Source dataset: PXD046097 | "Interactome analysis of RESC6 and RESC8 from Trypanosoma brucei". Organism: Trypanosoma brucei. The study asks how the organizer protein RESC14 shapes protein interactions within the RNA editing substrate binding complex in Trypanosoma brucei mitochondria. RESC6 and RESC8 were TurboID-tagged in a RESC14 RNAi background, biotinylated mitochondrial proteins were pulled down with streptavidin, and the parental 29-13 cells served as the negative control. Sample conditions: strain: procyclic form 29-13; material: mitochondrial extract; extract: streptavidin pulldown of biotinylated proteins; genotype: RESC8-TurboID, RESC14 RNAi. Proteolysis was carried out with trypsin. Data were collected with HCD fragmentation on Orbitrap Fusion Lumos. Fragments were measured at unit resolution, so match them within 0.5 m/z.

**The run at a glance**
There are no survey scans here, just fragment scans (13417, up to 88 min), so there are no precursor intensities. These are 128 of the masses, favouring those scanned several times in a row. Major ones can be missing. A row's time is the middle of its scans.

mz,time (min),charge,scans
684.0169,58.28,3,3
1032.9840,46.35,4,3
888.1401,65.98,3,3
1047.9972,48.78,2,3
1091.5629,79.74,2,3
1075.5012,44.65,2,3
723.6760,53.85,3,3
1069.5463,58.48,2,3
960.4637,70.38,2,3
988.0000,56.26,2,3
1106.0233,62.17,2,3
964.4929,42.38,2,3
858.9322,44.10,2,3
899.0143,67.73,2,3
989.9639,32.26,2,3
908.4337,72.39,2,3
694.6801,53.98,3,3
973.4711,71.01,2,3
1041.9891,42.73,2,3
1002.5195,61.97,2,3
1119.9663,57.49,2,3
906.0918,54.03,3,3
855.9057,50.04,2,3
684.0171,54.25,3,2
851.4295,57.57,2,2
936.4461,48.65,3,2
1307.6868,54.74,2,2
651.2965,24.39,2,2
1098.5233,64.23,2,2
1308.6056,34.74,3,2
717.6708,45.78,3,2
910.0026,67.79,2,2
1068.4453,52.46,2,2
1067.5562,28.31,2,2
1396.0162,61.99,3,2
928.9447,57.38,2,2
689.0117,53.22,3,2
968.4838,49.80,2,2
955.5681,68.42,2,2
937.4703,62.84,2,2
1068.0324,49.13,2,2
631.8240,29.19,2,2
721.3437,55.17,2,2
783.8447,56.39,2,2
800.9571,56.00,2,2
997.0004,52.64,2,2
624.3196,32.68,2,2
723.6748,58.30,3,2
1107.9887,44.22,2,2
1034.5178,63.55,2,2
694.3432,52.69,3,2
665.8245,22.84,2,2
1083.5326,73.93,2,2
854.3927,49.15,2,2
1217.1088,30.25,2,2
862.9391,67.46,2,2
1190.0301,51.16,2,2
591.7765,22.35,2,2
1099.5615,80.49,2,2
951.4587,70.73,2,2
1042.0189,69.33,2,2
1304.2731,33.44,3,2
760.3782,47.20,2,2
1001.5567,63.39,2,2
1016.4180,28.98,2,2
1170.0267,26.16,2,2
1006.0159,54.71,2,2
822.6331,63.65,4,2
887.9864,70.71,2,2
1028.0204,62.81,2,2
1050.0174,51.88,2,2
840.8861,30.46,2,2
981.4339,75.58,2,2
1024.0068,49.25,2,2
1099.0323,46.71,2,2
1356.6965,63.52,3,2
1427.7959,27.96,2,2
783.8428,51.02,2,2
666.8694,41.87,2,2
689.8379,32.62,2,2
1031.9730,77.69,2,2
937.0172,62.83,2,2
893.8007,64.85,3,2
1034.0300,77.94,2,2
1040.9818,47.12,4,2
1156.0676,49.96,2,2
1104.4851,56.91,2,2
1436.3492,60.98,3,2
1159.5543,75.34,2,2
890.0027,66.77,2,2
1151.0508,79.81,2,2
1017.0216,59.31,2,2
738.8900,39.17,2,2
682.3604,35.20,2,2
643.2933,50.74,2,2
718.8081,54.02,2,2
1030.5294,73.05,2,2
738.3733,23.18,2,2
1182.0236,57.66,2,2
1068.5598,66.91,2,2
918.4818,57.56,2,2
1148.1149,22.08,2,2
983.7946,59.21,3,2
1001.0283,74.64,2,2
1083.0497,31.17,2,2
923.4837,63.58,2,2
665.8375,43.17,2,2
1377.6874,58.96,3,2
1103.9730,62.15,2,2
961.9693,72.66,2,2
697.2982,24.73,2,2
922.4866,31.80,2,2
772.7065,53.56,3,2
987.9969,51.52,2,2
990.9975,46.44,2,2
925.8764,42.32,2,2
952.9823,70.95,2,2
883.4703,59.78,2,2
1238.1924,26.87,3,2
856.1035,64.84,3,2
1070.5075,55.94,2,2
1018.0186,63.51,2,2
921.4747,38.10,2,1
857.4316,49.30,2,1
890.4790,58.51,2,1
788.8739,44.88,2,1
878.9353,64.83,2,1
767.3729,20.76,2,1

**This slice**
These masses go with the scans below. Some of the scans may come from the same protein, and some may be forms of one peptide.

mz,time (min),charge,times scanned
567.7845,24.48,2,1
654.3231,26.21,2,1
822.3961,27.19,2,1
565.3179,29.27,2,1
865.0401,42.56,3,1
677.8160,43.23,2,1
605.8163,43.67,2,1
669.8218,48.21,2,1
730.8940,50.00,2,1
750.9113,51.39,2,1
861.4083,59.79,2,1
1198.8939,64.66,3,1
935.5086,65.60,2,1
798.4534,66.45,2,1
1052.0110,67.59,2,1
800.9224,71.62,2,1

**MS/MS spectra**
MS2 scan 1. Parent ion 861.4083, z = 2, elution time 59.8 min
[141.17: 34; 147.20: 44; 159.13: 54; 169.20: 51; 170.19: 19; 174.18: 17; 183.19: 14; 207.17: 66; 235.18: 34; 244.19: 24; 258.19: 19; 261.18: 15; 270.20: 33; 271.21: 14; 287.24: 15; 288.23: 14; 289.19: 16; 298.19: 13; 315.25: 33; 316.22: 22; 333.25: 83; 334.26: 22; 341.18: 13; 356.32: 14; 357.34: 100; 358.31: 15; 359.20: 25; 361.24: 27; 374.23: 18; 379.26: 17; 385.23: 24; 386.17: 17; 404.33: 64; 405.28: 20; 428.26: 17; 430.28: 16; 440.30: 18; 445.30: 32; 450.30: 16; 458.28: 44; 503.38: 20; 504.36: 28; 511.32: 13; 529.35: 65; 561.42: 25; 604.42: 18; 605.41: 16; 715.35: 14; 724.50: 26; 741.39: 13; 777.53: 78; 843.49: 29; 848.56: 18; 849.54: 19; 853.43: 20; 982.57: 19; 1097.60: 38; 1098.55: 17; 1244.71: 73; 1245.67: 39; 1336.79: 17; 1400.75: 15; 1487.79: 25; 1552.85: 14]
Assignments:
| m/z | ion |
|---|---|
| 147.20 | y1 +K |
| 357.34 | y3 +PL |
| 504.36 | y4 +F |
| 561.42 | y5 +G |
| 724.50 | y6 +Y |
| 853.43 | y7 +E |
| 982.57 | y8 +E |
| 1097.60 | y9 +D |
| 1244.71 | y10 +F |
| 1400.75 | y12 +GV |
| 1487.79 | y13 +S |
| 235.18 | b2 +AY |
| 379.26 | b4 +SG |
| 361.24 | b4-H2O |
| 207.17 | a2 |
| 450.30 | a5 |
| 358.31 | y3+i |
| 1098.55 | y9+i |
| 1245.67 | y10+i |
Ranking:
1. AYSGVFDEEYGFPLK, 0.99
From: Phosphatidylinositol-4-phosphate 5-kinase related (TB927.1.740, Q4GZE4)

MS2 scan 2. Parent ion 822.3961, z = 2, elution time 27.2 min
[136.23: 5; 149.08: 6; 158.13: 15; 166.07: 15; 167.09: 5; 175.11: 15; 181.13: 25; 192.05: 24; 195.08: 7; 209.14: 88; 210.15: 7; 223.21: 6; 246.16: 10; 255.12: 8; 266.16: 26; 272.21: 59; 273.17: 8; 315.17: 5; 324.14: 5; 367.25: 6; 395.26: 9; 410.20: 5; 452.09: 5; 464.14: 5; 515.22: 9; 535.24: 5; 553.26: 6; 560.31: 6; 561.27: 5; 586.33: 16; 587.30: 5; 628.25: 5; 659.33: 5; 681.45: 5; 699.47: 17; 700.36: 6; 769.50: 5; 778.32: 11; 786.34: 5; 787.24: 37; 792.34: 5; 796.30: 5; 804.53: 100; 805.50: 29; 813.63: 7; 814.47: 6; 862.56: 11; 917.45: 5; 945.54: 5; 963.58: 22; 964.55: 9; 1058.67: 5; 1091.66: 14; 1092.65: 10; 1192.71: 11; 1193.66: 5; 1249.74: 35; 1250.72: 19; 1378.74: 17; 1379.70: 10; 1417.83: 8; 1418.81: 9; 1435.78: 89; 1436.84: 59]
Assignments:
| m/z | ion |
|---|---|
| 175.11 | y1 +R |
| 272.21 | y2 +P |
| 515.22 | y4 +NE |
| 586.33 | y5 +A |
| 699.47 | y6 +L |
| 862.56 | y7 +Y |
| 963.58 | y8 +T |
| 1091.66 | y9 +Q |
| 1192.71 | y10 +T |
| 1249.74 | y11 +G |
| 1378.74 | y12 +E |
| 1435.78 | y13 +G |
| 787.24 | y14²⁺ +H |
| 209.14 | b2 +AH |
| 266.16 | b3 +G |
| 395.26 | b4 +E |
| 553.26 | b6 +GT |
| 1058.67 | b10 |
| 158.13 | y1-NH3 |
| 1417.83 | y13-H2O |
| 1418.81 | y13-NH3 |
| 535.24 | b6-H2O |
| 181.13 | a2 |
| 367.25 | a4 |
| 917.45 | a9 |
| 813.63 | parent-H2O²⁺ |
| 136.23 | immonium Y |
| 587.30 | y5+i |
| 700.36 | y6+i |
| 964.55 | y8+i |
| 1092.65 | y9+i |
| 1193.66 | y10+i |
| 1250.72 | y11+i |
| 1379.70 | y12+i |
| 1436.84 | y13+i |
Ranking:
1. AHGEGTQTYLANEPR, 0.99
From: Phosphatidylinositol-4-phosphate 5-kinase related (TB927.1.740, Q4GZE4)

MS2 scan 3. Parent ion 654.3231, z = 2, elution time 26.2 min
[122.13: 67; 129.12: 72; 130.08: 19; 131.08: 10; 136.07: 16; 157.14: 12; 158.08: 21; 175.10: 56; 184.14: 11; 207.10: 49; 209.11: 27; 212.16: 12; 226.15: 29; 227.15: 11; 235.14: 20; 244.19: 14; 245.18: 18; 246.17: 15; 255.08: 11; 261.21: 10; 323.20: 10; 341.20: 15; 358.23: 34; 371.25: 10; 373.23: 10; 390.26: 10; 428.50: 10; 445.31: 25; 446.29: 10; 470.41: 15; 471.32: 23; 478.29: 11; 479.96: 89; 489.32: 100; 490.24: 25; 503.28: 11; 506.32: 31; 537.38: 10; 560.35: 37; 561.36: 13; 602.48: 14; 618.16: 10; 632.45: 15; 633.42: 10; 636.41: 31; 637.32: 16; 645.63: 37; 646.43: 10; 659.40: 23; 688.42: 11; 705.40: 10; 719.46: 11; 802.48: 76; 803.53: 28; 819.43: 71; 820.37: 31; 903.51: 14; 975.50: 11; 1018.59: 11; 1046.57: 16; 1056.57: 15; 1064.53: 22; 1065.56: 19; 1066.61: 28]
Assignments:
| m/z | ion |
|---|---|
| 175.10 | y1 +R |
| 390.26 | y4 +GAS |
| 489.32 | y5 +V |
| 705.40 | y7 +TD |
| 802.48 | y8 +P |
| 479.96 | y9²⁺ +R |
| 537.38 | y10²⁺ +D |
| 235.14 | b2 +SF |
| 506.32 | b4 +DR |
| 819.43 | b7 +PTD |
| 975.50 | b9 +VG |
| 1046.57 | b10 +A |
| 157.14 | y1-H2O |
| 244.19 | y2-H2O |
| 245.18 | y2-NH3 |
| 373.23 | y4-NH3 |
| 471.32 | y5-H2O |
| 688.42 | y7-NH3 |
| 1056.57 | y10-NH3 |
| 207.10 | a2 |
| 478.29 | a4 |
| 1018.59 | a10 |
| 645.63 | parent-H2O²⁺ |
| 490.24 | y5+i |
| 803.53 | y8+i |
| 820.37 | b7+i |
Ranking:
1. SFDRPTDVGASR, 0.99
From: Phosphatidylinositol-4-phosphate 5-kinase related (TB927.1.740, Q4GZE4)

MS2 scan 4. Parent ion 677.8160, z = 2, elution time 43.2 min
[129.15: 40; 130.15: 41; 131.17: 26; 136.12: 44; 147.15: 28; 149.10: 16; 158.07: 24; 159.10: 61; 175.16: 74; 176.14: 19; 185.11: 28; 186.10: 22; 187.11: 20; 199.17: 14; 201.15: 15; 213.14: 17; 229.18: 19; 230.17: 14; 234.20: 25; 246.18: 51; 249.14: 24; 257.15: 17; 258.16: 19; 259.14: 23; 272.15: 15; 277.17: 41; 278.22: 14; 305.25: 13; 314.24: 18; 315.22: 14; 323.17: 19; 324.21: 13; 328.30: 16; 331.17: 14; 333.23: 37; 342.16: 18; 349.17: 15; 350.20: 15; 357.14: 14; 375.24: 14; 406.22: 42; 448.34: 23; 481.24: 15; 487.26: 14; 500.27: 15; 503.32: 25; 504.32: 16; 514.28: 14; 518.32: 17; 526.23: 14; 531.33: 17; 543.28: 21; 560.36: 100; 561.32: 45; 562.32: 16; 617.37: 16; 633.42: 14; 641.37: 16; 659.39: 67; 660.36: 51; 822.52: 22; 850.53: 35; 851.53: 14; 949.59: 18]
Assignments:
| m/z | ion |
|---|---|
| 147.15 | y1 +K |
| 234.20 | y2 +S |
| 333.23 | y3 +V |
| 448.34 | y4 +D |
| 850.53 | y8 |
| 949.59 | y9 +V |
| 277.17 | b2 +M[+15.9949]E |
| 406.22 | b3 +E |
| 562.32 | b5 +VG |
| 129.15 | y1-H2O |
| 130.15 | y1-NH3 |
| 259.14 | b2-H2O |
| 487.26 | b4-H2O |
| 249.14 | a2 |
| 851.53 | y8+i |
Ranking:
1. M[+15.9949]EEVGTMLDVSK, 0.99
From: NADH dehydrogenase [ubiquinone] flavoprotein 1, mitochondrial (Tb05.29K2.470, Q57VW8)

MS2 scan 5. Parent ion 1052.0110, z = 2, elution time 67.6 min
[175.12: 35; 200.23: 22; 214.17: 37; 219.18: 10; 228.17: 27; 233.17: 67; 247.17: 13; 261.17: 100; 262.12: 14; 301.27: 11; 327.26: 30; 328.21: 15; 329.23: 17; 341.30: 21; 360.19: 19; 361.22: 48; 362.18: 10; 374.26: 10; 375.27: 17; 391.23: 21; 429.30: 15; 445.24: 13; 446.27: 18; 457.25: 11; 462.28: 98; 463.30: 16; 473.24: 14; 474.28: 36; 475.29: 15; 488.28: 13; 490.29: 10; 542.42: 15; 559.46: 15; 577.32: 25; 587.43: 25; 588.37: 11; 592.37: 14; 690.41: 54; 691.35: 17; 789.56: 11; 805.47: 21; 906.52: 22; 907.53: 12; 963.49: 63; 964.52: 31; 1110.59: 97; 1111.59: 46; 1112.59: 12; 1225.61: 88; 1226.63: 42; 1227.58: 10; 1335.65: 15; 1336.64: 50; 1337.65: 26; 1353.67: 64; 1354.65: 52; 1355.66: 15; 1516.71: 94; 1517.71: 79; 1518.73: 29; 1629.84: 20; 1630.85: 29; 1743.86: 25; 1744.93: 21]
Assignments:
| m/z | ion |
|---|---|
| 175.12 | y1 +R |
| 375.27 | y3 +AE |
| 462.28 | y4 +S |
| 577.32 | y5 +D |
| 690.41 | y6 +I |
| 805.47 | y7 +D |
| 906.52 | y8 +T |
| 963.49 | y9 +G |
| 1110.59 | y10 +F |
| 1225.61 | y11 +D |
| 1353.67 | y12 +Q |
| 1516.71 | y13 +Y |
| 1629.84 | y14 +L |
| 1743.86 | y15 +N |
| 261.17 | b2 +IF |
| 360.19 | b3 +V |
| 474.28 | b4 +N |
| 587.43 | b5 +L |
| 445.24 | y4-NH3 |
| 473.24 | y9-H2O²⁺ |
| 1335.65 | y12-H2O |
| 1336.64 | y12-NH3 |
| 457.25 | b4-NH3 |
| 233.17 | a2 |
| 446.27 | a4 |
| 559.46 | a5 |
| 463.30 | y4+i |
| 475.29 | b4+i |
| 588.37 | b5+i |
| 691.35 | y6+i |
| 907.53 | y8+i |
| 964.52 | y9+i |
| 1111.59 | y10+i |
| 1226.63 | y11+i |
| 1337.65 | y12-NH3+i |
| 1354.65 | y12+i |
| 1517.71 | y13+i |
| 1744.93 | y15+i |
Ranking:
1. IFVNLYQDFGTDIDSAER, 0.99
From: NADH dehydrogenase [ubiquinone] flavoprotein 1, mitochondrial (Tb05.29K2.470, Q57VW8)

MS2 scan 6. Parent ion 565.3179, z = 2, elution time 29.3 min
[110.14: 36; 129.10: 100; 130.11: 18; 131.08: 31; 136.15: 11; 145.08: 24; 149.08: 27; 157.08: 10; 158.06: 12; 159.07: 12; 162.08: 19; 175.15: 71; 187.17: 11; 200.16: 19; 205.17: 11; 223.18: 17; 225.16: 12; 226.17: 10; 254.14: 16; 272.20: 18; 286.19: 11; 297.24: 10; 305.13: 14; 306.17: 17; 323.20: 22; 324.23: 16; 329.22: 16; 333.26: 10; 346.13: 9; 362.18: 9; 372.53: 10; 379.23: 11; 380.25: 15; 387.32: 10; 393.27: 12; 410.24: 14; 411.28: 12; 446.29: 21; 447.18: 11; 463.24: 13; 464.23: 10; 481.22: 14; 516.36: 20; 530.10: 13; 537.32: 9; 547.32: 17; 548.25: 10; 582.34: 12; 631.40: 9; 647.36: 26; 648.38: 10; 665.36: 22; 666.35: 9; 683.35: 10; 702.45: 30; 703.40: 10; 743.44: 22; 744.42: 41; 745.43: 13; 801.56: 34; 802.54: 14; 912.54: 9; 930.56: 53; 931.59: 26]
Assignments:
| m/z | ion |
|---|---|
| 175.15 | y1 +R |
| 387.32 | y3 +VL |
| 516.36 | y4 +E |
| 631.40 | y5 +D |
| 702.45 | y6 +A |
| 801.56 | y7 +V |
| 930.56 | y8 +E |
| 530.10 | y9²⁺ +K |
| 200.16 | b2 +AK |
| 329.22 | b3 +E |
| 743.44 | b7 |
| 912.54 | y8-H2O |
| 410.24 | b4-H2O |
| 703.40 | y6+i |
| 802.54 | y7+i |
| 931.59 | y8+i |
Ranking:
1. AKEVADEVLR, 0.99
From: fumarate reductase (NADH) (Tb05.28F8.460, Q57W38)

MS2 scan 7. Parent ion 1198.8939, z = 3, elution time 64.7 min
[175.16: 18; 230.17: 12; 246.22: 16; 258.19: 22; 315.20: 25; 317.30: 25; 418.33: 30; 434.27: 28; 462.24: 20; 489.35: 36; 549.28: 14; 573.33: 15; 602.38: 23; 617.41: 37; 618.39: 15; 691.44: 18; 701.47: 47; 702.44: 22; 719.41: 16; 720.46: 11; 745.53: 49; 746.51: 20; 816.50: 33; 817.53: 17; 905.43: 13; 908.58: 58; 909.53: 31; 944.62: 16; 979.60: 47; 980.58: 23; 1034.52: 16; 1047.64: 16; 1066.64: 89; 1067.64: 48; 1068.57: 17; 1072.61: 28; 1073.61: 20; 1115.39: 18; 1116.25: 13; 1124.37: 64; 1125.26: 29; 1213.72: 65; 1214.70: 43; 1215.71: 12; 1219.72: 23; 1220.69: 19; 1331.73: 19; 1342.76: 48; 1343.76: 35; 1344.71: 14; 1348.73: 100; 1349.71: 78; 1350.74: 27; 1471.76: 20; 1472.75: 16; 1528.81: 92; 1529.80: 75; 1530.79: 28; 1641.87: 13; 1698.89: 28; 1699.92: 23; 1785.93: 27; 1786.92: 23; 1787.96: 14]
Assignments:
| m/z | ion |
|---|---|
| 175.16 | y1 +R |
| 246.22 | y2 +A |
| 317.30 | y3 +A |
| 418.33 | y4 +T |
| 617.41 | y6 +QA |
| 745.53 | y7 +Q |
| 908.58 | y8 +Y |
| 979.60 | y9 +A |
| 1066.64 | y10 +S |
| 1213.72 | y11 +F |
| 1342.76 | y12 +E |
| 1471.76 | y13 +E |
| 1528.81 | y14 +G |
| 1641.87 | y15 +L |
| 1698.89 | y16 +G |
| 1785.93 | y17 +S |
| 1124.37 | y21²⁺ |
| 602.38 | b6 |
| 701.47 | b7 +V |
| 816.50 | b8 +D |
| 944.62 | b9 +Q |
| 1072.61 | b10 +Q |
| 1219.72 | b11 +F |
| 1348.73 | b12 +E |
| 905.43 | b16²⁺ |
| 1331.73 | b12-NH3 |
| 489.35 | y5 or b5 |
| 618.39 | y6+i |
| 702.44 | b7+i |
| 746.51 | y7+i |
| 817.53 | b8+i |
| 909.53 | y8+i |
| 980.58 | y9+i |
| 1067.64 | y10+i |
| 1073.61 | b10+i |
| 1214.70 | y11+i |
| 1220.69 | b11+i |
| 1343.76 | y12+i |
| 1349.71 | b12+i |
| 1472.75 | y13+i |
| 1529.80 | y14+i |
| 1699.92 | y16+i |
| 1786.92 | y17+i |
Ranking:
1. KGDTSLVDQQFEPC[+57.0215]GFSGLGEEFSAYQQATAAR, 0.99
From: GTP-binding protein, putative (Tb10.6k15.3230, Q38AM0)

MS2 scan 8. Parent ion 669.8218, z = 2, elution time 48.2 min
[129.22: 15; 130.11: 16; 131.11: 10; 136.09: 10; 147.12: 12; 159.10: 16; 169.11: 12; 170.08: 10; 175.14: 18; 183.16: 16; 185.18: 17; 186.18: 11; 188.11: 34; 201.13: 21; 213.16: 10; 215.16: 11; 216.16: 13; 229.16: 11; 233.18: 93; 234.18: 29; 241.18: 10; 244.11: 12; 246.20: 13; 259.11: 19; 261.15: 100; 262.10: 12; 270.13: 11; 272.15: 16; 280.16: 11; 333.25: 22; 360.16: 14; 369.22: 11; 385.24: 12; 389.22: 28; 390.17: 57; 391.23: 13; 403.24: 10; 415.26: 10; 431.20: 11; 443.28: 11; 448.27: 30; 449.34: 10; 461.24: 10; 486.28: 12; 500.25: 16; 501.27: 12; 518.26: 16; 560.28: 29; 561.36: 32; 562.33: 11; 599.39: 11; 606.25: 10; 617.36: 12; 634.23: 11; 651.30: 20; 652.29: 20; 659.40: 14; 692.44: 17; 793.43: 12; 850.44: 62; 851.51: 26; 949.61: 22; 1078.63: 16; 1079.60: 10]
Relative to scan 4, the neutral mass is about 15.99 Da lighter. The peaks in common include that scan's y1, y2, y3, y4, y8 and y9. Shifted by that mass: scan 4's b2 to 261.15, b3 to 390.17.
Assignments:
| m/z | ion |
|---|---|
| 147.12 | y1 +K |
| 234.18 | y2 +S |
| 333.25 | y3 +V |
| 448.27 | y4 +D |
| 561.36 | y5 +L |
| 692.44 | y6 +M |
| 793.43 | y7 +T |
| 850.44 | y8 +G |
| 949.61 | y9 +V |
| 1078.63 | y10 +E |
| 261.15 | b2 +ME |
| 390.17 | b3 +E |
| 129.22 | y1-H2O |
| 130.11 | y1-NH3 |
| 216.16 | y2-H2O |
| 431.20 | y4-NH3 |
| 233.18 | a2 |
| 461.24 | a4 |
| 518.26 | a5 |
| 391.23 | b3+i |
| 449.34 | y4+i |
| 562.33 | y5+i |
| 851.51 | y8+i |
| 1079.60 | y10+i |
Ranking:
1. MEEVGTMLDVSK, 0.99
From: NADH dehydrogenase [ubiquinone] flavoprotein 1, mitochondrial (Tb05.29K2.470, Q57VW8)

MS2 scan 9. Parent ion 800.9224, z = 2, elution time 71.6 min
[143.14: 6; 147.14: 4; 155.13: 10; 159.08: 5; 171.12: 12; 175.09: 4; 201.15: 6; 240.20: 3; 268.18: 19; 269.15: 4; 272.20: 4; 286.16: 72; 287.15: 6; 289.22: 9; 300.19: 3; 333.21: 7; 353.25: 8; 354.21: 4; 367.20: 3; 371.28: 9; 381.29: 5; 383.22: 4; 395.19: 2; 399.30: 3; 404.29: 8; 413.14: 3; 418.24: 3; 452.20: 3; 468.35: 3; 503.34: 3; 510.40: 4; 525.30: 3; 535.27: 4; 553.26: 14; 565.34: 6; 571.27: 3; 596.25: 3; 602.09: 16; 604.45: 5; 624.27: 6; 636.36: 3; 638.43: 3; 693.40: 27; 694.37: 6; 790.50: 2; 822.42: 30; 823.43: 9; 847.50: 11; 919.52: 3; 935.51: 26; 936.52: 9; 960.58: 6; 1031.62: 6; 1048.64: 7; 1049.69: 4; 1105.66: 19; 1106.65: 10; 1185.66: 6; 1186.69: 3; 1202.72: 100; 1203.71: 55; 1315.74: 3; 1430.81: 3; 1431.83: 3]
Assignments:
| m/z | ion |
|---|---|
| 175.09 | y1 +R |
| 289.22 | y2 +N |
| 418.24 | y3 +E |
| 565.34 | y4 +F |
| 636.36 | y5 +A |
| 693.40 | y6 +G |
| 822.42 | y7 +E |
| 935.51 | y8 +I |
| 1048.64 | y9 +L |
| 1105.66 | y10 +G |
| 1202.72 | y11 +P |
| 602.09 | y11²⁺ |
| 1315.74 | y12 +L |
| 1430.81 | y13 +D |
| 171.12 | b2 +VA |
| 286.16 | b3 +D |
| 399.30 | b4 +L |
| 553.26 | b6 +PG |
| 272.20 | y2-NH3 |
| 1031.62 | y9-NH3 |
| 1185.66 | y11-NH3 |
| 268.18 | b3-H2O |
| 381.29 | b4-H2O |
| 535.27 | b6-H2O |
| 143.14 | a2 |
| 371.28 | a4 |
| 638.43 | a7 |
| 694.37 | y6+i |
| 823.43 | y7+i |
| 936.52 | y8+i |
| 1049.69 | y9+i |
| 1106.65 | y10+i |
| 1186.69 | y11-NH3+i |
| 1203.71 | y11+i |
| 1431.83 | y13+i |
Ranking:
1. VADLPGLIEGAFENR, 0.99
From: GTP-binding protein, putative (Tb10.6k15.3230, Q38AM0)

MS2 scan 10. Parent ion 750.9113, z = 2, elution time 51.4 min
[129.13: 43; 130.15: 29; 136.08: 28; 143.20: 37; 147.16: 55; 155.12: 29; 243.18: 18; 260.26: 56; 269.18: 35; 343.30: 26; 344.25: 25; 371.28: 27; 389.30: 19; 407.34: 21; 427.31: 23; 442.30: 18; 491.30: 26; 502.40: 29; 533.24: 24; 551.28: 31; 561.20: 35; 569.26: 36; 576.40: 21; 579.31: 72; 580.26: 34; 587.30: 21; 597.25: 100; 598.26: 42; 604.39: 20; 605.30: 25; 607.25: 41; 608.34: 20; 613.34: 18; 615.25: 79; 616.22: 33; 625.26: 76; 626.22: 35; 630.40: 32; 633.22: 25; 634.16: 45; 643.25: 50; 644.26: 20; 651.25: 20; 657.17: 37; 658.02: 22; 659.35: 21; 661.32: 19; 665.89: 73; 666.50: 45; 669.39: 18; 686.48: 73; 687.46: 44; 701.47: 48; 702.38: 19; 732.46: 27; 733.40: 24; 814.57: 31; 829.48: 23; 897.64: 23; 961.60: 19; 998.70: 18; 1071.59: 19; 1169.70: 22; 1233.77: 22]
Assignments:
| m/z | ion |
|---|---|
| 147.16 | y1 +K |
| 260.26 | y2 +L |
| 389.30 | y3 +E |
| 502.40 | y4 +L |
| 630.40 | y5 +Q |
| 701.47 | y6 +A |
| 814.57 | y7 +L |
| 961.60 | y8 +M[+15.9949] |
| 1233.77 | y11 +GNT |
| 665.89 | y12²⁺ +P |
| 129.13 | y1-H2O |
| 243.18 | y2-NH3 |
| 371.28 | y3-H2O |
| 613.34 | y5-NH3 |
| 669.39 | b7-H2O |
| 143.20 | a2 |
| 659.35 | a7 |
| 702.38 | y6+i |
Ranking:
1. GLPGNTM[+15.9949]LAQLELK, 0.99
From: GTP-binding protein, putative (Tb10.6k15.3230, Q38AM0)

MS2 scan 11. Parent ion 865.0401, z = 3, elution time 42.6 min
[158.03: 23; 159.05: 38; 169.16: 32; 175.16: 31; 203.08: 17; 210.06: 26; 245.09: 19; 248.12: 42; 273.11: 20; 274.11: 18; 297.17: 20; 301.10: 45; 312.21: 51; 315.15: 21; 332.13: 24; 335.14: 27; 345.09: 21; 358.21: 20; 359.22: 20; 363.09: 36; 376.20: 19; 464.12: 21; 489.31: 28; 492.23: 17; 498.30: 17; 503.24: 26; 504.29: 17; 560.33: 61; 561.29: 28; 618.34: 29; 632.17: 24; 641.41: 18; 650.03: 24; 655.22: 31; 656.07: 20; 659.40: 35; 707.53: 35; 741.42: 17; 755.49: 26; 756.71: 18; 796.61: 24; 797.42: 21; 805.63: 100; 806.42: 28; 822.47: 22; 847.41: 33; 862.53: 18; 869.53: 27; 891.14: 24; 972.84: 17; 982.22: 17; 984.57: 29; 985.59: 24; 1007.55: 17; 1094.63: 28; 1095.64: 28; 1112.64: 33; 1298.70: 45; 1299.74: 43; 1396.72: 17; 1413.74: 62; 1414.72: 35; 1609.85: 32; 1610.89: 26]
Assignments:
| m/z | ion |
|---|---|
| 248.12 | y2 +TK |
| 376.20 | y3 +Q |
| 489.31 | y4 +L |
| 618.34 | y5 +E |
| 755.49 | y6 +H |
| 869.53 | y7 +N |
| 984.57 | y8 +D |
| 1112.64 | y9 +Q |
| 1298.70 | y10 +W |
| 1413.74 | y11 +D |
| 707.53 | y11²⁺ |
| 1609.85 | y13 +PV |
| 862.53 | y14²⁺ +N |
| 891.14 | y15²⁺ +G |
| 972.84 | y16²⁺ +Y |
| 741.42 | b13²⁺ |
| 358.21 | y3-H2O |
| 359.22 | y3-NH3 |
| 1095.64 | y9-NH3 |
| 1396.72 | y11-NH3 |
| 301.10 | b3-H2O |
| 503.24 | b5-H2O |
| 632.17 | b6-H2O |
| 650.03 | y10²⁺ or b6 |
| 796.61 | b14-H2O²⁺ or y13-H2O²⁺ |
| 805.63 | y13²⁺ or b14²⁺ |
| 1094.63 | y18²⁺ or y9-H2O |
| 1299.74 | y10+i |
| 1414.72 | y11+i |
| 1610.89 | y13+i |
Ranking:
1. GTC[+57.0215]SDEYGNPVDWQDNHELQTK, 0.99
From: Phosphatidylinositol-4-phosphate 5-kinase related (TB927.1.740, Q4GZE4)

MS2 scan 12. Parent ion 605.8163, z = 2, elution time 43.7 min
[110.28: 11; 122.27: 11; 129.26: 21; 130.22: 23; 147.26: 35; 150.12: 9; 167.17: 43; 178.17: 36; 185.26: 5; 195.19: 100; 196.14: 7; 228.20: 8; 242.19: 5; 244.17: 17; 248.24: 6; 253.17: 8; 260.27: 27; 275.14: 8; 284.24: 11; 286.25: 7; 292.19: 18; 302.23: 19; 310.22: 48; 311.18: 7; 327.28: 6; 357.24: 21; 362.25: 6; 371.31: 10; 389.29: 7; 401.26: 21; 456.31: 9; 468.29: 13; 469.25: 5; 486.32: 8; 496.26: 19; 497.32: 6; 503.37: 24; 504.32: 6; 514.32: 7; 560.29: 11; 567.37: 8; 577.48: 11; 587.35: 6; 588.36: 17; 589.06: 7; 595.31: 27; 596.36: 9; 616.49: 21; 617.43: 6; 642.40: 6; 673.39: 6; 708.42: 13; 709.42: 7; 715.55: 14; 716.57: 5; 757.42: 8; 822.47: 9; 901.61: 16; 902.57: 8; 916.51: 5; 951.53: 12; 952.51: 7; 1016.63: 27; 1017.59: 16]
Assignments:
| m/z | ion |
|---|---|
| 147.26 | y1 +K |
| 260.27 | y2 +I |
| 389.29 | y3 +E |
| 503.37 | y4 +N |
| 616.49 | y5 +I |
| 715.55 | y6 +V |
| 901.61 | y7 +W |
| 1016.63 | y8 +D |
| 195.19 | b2 +GH |
| 310.22 | b3 +D |
| 496.26 | b4 +W |
| 595.31 | b5 +V |
| 708.42 | b6 +I |
| 822.47 | b7 +N |
| 951.53 | b8 +E |
| 129.26 | y1-H2O |
| 130.22 | y1-NH3 |
| 242.19 | y2-H2O |
| 371.31 | y3-H2O |
| 486.32 | y4-NH3 |
| 292.19 | b3-H2O |
| 167.17 | a2 |
| 468.29 | a4 |
| 567.37 | a5 |
| 577.48 | y9²⁺ or b5-H2O |
| 110.28 | immonium H |
| 497.32 | b4+i |
| 504.32 | y4+i |
| 596.36 | b5+i |
| 617.43 | y5+i |
| 709.42 | b6+i |
| 716.57 | y6+i |
| 902.57 | y7+i |
| 952.51 | b8+i |
| 1017.59 | y8+i |
Ranking:
1. GHDWVINEIK, 0.99
From: NADH dehydrogenase [ubiquinone] flavoprotein 1, mitochondrial (Tb05.29K2.470, Q57VW8)

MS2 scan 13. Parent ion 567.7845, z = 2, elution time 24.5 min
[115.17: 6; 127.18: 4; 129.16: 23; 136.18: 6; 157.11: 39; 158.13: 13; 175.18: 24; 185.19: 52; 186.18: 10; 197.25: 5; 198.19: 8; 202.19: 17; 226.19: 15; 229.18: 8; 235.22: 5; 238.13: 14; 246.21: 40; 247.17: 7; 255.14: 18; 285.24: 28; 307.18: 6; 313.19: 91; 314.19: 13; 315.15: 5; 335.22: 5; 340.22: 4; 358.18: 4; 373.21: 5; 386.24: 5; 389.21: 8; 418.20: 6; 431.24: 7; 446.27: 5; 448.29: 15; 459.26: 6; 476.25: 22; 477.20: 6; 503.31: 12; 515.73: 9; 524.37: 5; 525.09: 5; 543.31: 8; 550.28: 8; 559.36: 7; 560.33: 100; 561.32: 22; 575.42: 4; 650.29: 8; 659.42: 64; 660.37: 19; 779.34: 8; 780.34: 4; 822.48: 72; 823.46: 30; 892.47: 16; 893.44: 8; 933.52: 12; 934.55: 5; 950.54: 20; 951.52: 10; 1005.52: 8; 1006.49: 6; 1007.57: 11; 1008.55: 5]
Assignments: -
Ranking: no confident match

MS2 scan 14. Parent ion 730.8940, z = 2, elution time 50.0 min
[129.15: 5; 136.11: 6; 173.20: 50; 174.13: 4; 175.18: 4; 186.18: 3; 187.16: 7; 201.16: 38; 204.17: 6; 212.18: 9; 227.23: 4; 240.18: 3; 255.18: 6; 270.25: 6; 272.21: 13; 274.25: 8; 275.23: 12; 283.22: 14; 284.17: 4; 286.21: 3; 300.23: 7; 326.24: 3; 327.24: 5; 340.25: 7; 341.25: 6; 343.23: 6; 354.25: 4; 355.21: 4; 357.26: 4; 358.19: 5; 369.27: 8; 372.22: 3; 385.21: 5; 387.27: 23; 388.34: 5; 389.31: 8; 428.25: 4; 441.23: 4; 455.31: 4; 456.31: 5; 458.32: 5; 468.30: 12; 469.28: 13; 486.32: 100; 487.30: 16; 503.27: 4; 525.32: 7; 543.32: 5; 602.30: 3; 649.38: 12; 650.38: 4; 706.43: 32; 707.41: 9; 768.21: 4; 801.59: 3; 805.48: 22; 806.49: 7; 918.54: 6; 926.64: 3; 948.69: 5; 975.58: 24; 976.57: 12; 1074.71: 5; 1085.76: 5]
Assignments:
| m/z | ion |
|---|---|
| 204.17 | y2 +GK |
| 275.23 | y3 +A |
| 389.31 | y4 +N |
| 649.38 | y6 +YP |
| 706.43 | y7 +G |
| 805.48 | y8 +V |
| 918.54 | y9 +L |
| 1074.71 | y11 +VG |
| 201.16 | b2 +SL |
| 272.21 | b3 +A |
| 387.27 | b4 +D |
| 543.32 | b6 +VG |
| 129.15 | y1-H2O |
| 186.18 | y2-H2O |
| 187.16 | y2-NH3 |
| 372.22 | y4-NH3 |
| 369.27 | b4-H2O |
| 525.32 | b6-H2O |
| 173.20 | a2 |
| 458.32 | a5 |
| 468.30 | b5-H2O or y5-H2O |
| 469.28 | y5-NH3 or b5-NH3 |
| 486.32 | y5 or b5 |
| 975.58 | y10 or b10 |
| 136.11 | immonium Y |
| 388.34 | b4+i |
| 650.38 | y6+i |
| 707.41 | y7+i |
| 806.49 | y8+i |
Ranking:
1. SLADVGLVGYPNAGK, 0.99
From: GTP-binding protein, putative (Tb10.6k15.3230, Q38AM0)

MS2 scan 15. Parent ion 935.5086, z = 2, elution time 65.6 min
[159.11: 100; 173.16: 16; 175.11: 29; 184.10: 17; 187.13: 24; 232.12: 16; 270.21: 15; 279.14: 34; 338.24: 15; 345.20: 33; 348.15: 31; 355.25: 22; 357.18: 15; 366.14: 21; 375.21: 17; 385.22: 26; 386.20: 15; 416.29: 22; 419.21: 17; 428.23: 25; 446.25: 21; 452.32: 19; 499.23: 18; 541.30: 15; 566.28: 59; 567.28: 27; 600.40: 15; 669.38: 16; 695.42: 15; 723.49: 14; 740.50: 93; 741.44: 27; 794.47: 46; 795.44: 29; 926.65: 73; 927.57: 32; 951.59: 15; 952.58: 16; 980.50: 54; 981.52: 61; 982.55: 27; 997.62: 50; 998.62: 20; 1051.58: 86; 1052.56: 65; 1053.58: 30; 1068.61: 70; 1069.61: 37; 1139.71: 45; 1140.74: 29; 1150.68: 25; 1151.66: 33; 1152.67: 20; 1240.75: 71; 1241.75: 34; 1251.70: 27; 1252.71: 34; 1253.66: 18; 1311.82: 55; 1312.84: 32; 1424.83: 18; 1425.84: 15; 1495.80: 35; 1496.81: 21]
Assignments:
| m/z | ion |
|---|---|
| 175.11 | y1 +R |
| 416.29 | y4 +GLA |
| 740.50 | y7 +PVQ |
| 997.62 | y9 +AW |
| 1068.61 | y10 +A |
| 1139.71 | y11 +A |
| 1240.75 | y12 +T |
| 1311.82 | y13 +A |
| 1424.83 | y14 +L |
| 1495.80 | y15 +A |
| 375.21 | b3 +TIC[+57.0215] |
| 446.25 | b4 +A |
| 723.49 | y7-NH3 |
| 357.18 | b3-H2O |
| 428.23 | b4-H2O |
| 541.30 | b5-H2O |
| 187.13 | a2 |
| 159.11 | immonium W |
| 741.44 | y7+i |
| 998.62 | y9+i |
| 1069.61 | y10+i |
| 1140.74 | y11+i |
| 1241.75 | y12+i |
| 1312.84 | y13+i |
| 1425.84 | y14+i |
| 1496.81 | y15+i |
Ranking:
1. TIC[+57.0215]ALATAAAWPVQGLAR, 0.99
From: NADH dehydrogenase [ubiquinone] flavoprotein 1, mitochondrial (Tb05.29K2.470, Q57VW8)

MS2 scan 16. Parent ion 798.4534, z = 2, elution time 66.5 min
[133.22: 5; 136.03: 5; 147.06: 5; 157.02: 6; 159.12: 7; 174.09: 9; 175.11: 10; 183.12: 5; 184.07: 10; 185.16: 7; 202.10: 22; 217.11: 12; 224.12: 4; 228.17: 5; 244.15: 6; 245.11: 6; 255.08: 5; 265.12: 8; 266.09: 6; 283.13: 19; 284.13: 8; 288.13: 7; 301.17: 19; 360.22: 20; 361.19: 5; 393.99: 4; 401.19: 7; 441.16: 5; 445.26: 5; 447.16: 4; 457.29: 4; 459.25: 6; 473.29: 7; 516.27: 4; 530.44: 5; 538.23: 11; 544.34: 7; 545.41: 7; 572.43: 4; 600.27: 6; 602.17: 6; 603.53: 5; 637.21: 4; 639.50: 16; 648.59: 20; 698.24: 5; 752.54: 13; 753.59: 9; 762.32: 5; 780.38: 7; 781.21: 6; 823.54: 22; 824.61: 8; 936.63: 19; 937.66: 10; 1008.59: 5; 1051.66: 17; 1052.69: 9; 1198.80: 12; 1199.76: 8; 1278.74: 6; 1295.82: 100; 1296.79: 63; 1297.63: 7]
Assignments:
| m/z | ion |
|---|---|
| 175.11 | y1 +R |
| 288.13 | y2 +L |
| 401.19 | y3 +I |
| 538.23 | y4 +H |
| 639.50 | y5 +T |
| 752.54 | y6 +L |
| 823.54 | y7 +A |
| 936.63 | y8 +L |
| 1051.66 | y9 +D |
| 1198.80 | y10 +F |
| 1295.82 | y11 +P |
| 648.59 | y11²⁺ |
| 202.10 | b2 +NS |
| 301.17 | b3 +V |
| 545.41 | b5 +PF |
| 1278.74 | y11-NH3 |
| 184.07 | b2-H2O |
| 283.13 | b3-H2O |
| 174.09 | a2 |
| 824.61 | y7+i |
| 937.66 | y8+i |
| 1052.69 | y9+i |
| 1199.76 | y10+i |
| 1296.79 | y11+i |
Ranking:
1. NSVPFDLALTHILR, 0.99
From: Uncharacterized protein (Tb06.26G9.680, Q587B7)

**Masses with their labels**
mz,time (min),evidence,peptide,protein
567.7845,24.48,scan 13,unknown,-
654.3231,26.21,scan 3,SFDRPTDVGASR,TB927.1.740
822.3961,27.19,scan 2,AHGEGTQTYLANEPR,TB927.1.740
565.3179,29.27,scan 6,AKEVADEVLR,Tb05.28F8.460
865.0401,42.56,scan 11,GTC[+57.0215]SDEYGNPVDWQDNHELQTK,TB927.1.740
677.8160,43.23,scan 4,M[+15.9949]EEVGTMLDVSK,Tb05.29K2.470
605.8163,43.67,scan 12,GHDWVINEIK,Tb05.29K2.470
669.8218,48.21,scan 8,MEEVGTMLDVSK,Tb05.29K2.470
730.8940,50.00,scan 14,SLADVGLVGYPNAGK,"GTP-binding protein, putative (Q38AM0)"
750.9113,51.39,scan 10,GLPGNTM[+15.9949]LAQLELK,"GTP-binding protein, putative (Q38AM0)"
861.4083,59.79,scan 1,AYSGVFDEEYGFPLK,TB927.1.740
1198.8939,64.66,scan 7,KGDTSLVDQQFEPC[+57.0215]GFSGLGEEFSAYQQATAAR,"GTP-binding protein, putative (Q38AM0)"
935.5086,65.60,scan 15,TIC[+57.0215]ALATAAAWPVQGLAR,Tb05.29K2.470
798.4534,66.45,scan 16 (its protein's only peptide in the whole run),NSVPFDLALTHILR,Tb06.26G9.680 (rests on one peptide)
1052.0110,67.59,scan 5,IFVNLYQDFGTDIDSAER,Tb05.29K2.470
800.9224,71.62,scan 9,VADLPGLIEGAFENR,"GTP-binding protein, putative (Q38AM0)"

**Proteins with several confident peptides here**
- Scans 1, 2, 3 and 11: 4 peptides of Phosphatidylinositol-4-phosphate 5-kinase related (TB927.1.740, Q4GZE4). These scans cover residues 44-58, 217-231, 246-267 and 408-419 of its 435 residues.
- Scans 4, 5, 8, 12 and 15: 4 peptides of NADH dehydrogenase [ubiquinone] flavoprotein 1, mitochondrial (Tb05.29K2.470, Q57VW8). These scans cover residues 41-58, 72-81, 407-418 and 424-441 of its 496 residues.
- Scans 7, 9, 10 and 14: 4 peptides of GTP-binding protein, putative (Tb10.6k15.3230, Q38AM0). These scans cover residues 159-187, 226-240 and 408-440 of its 472 residues.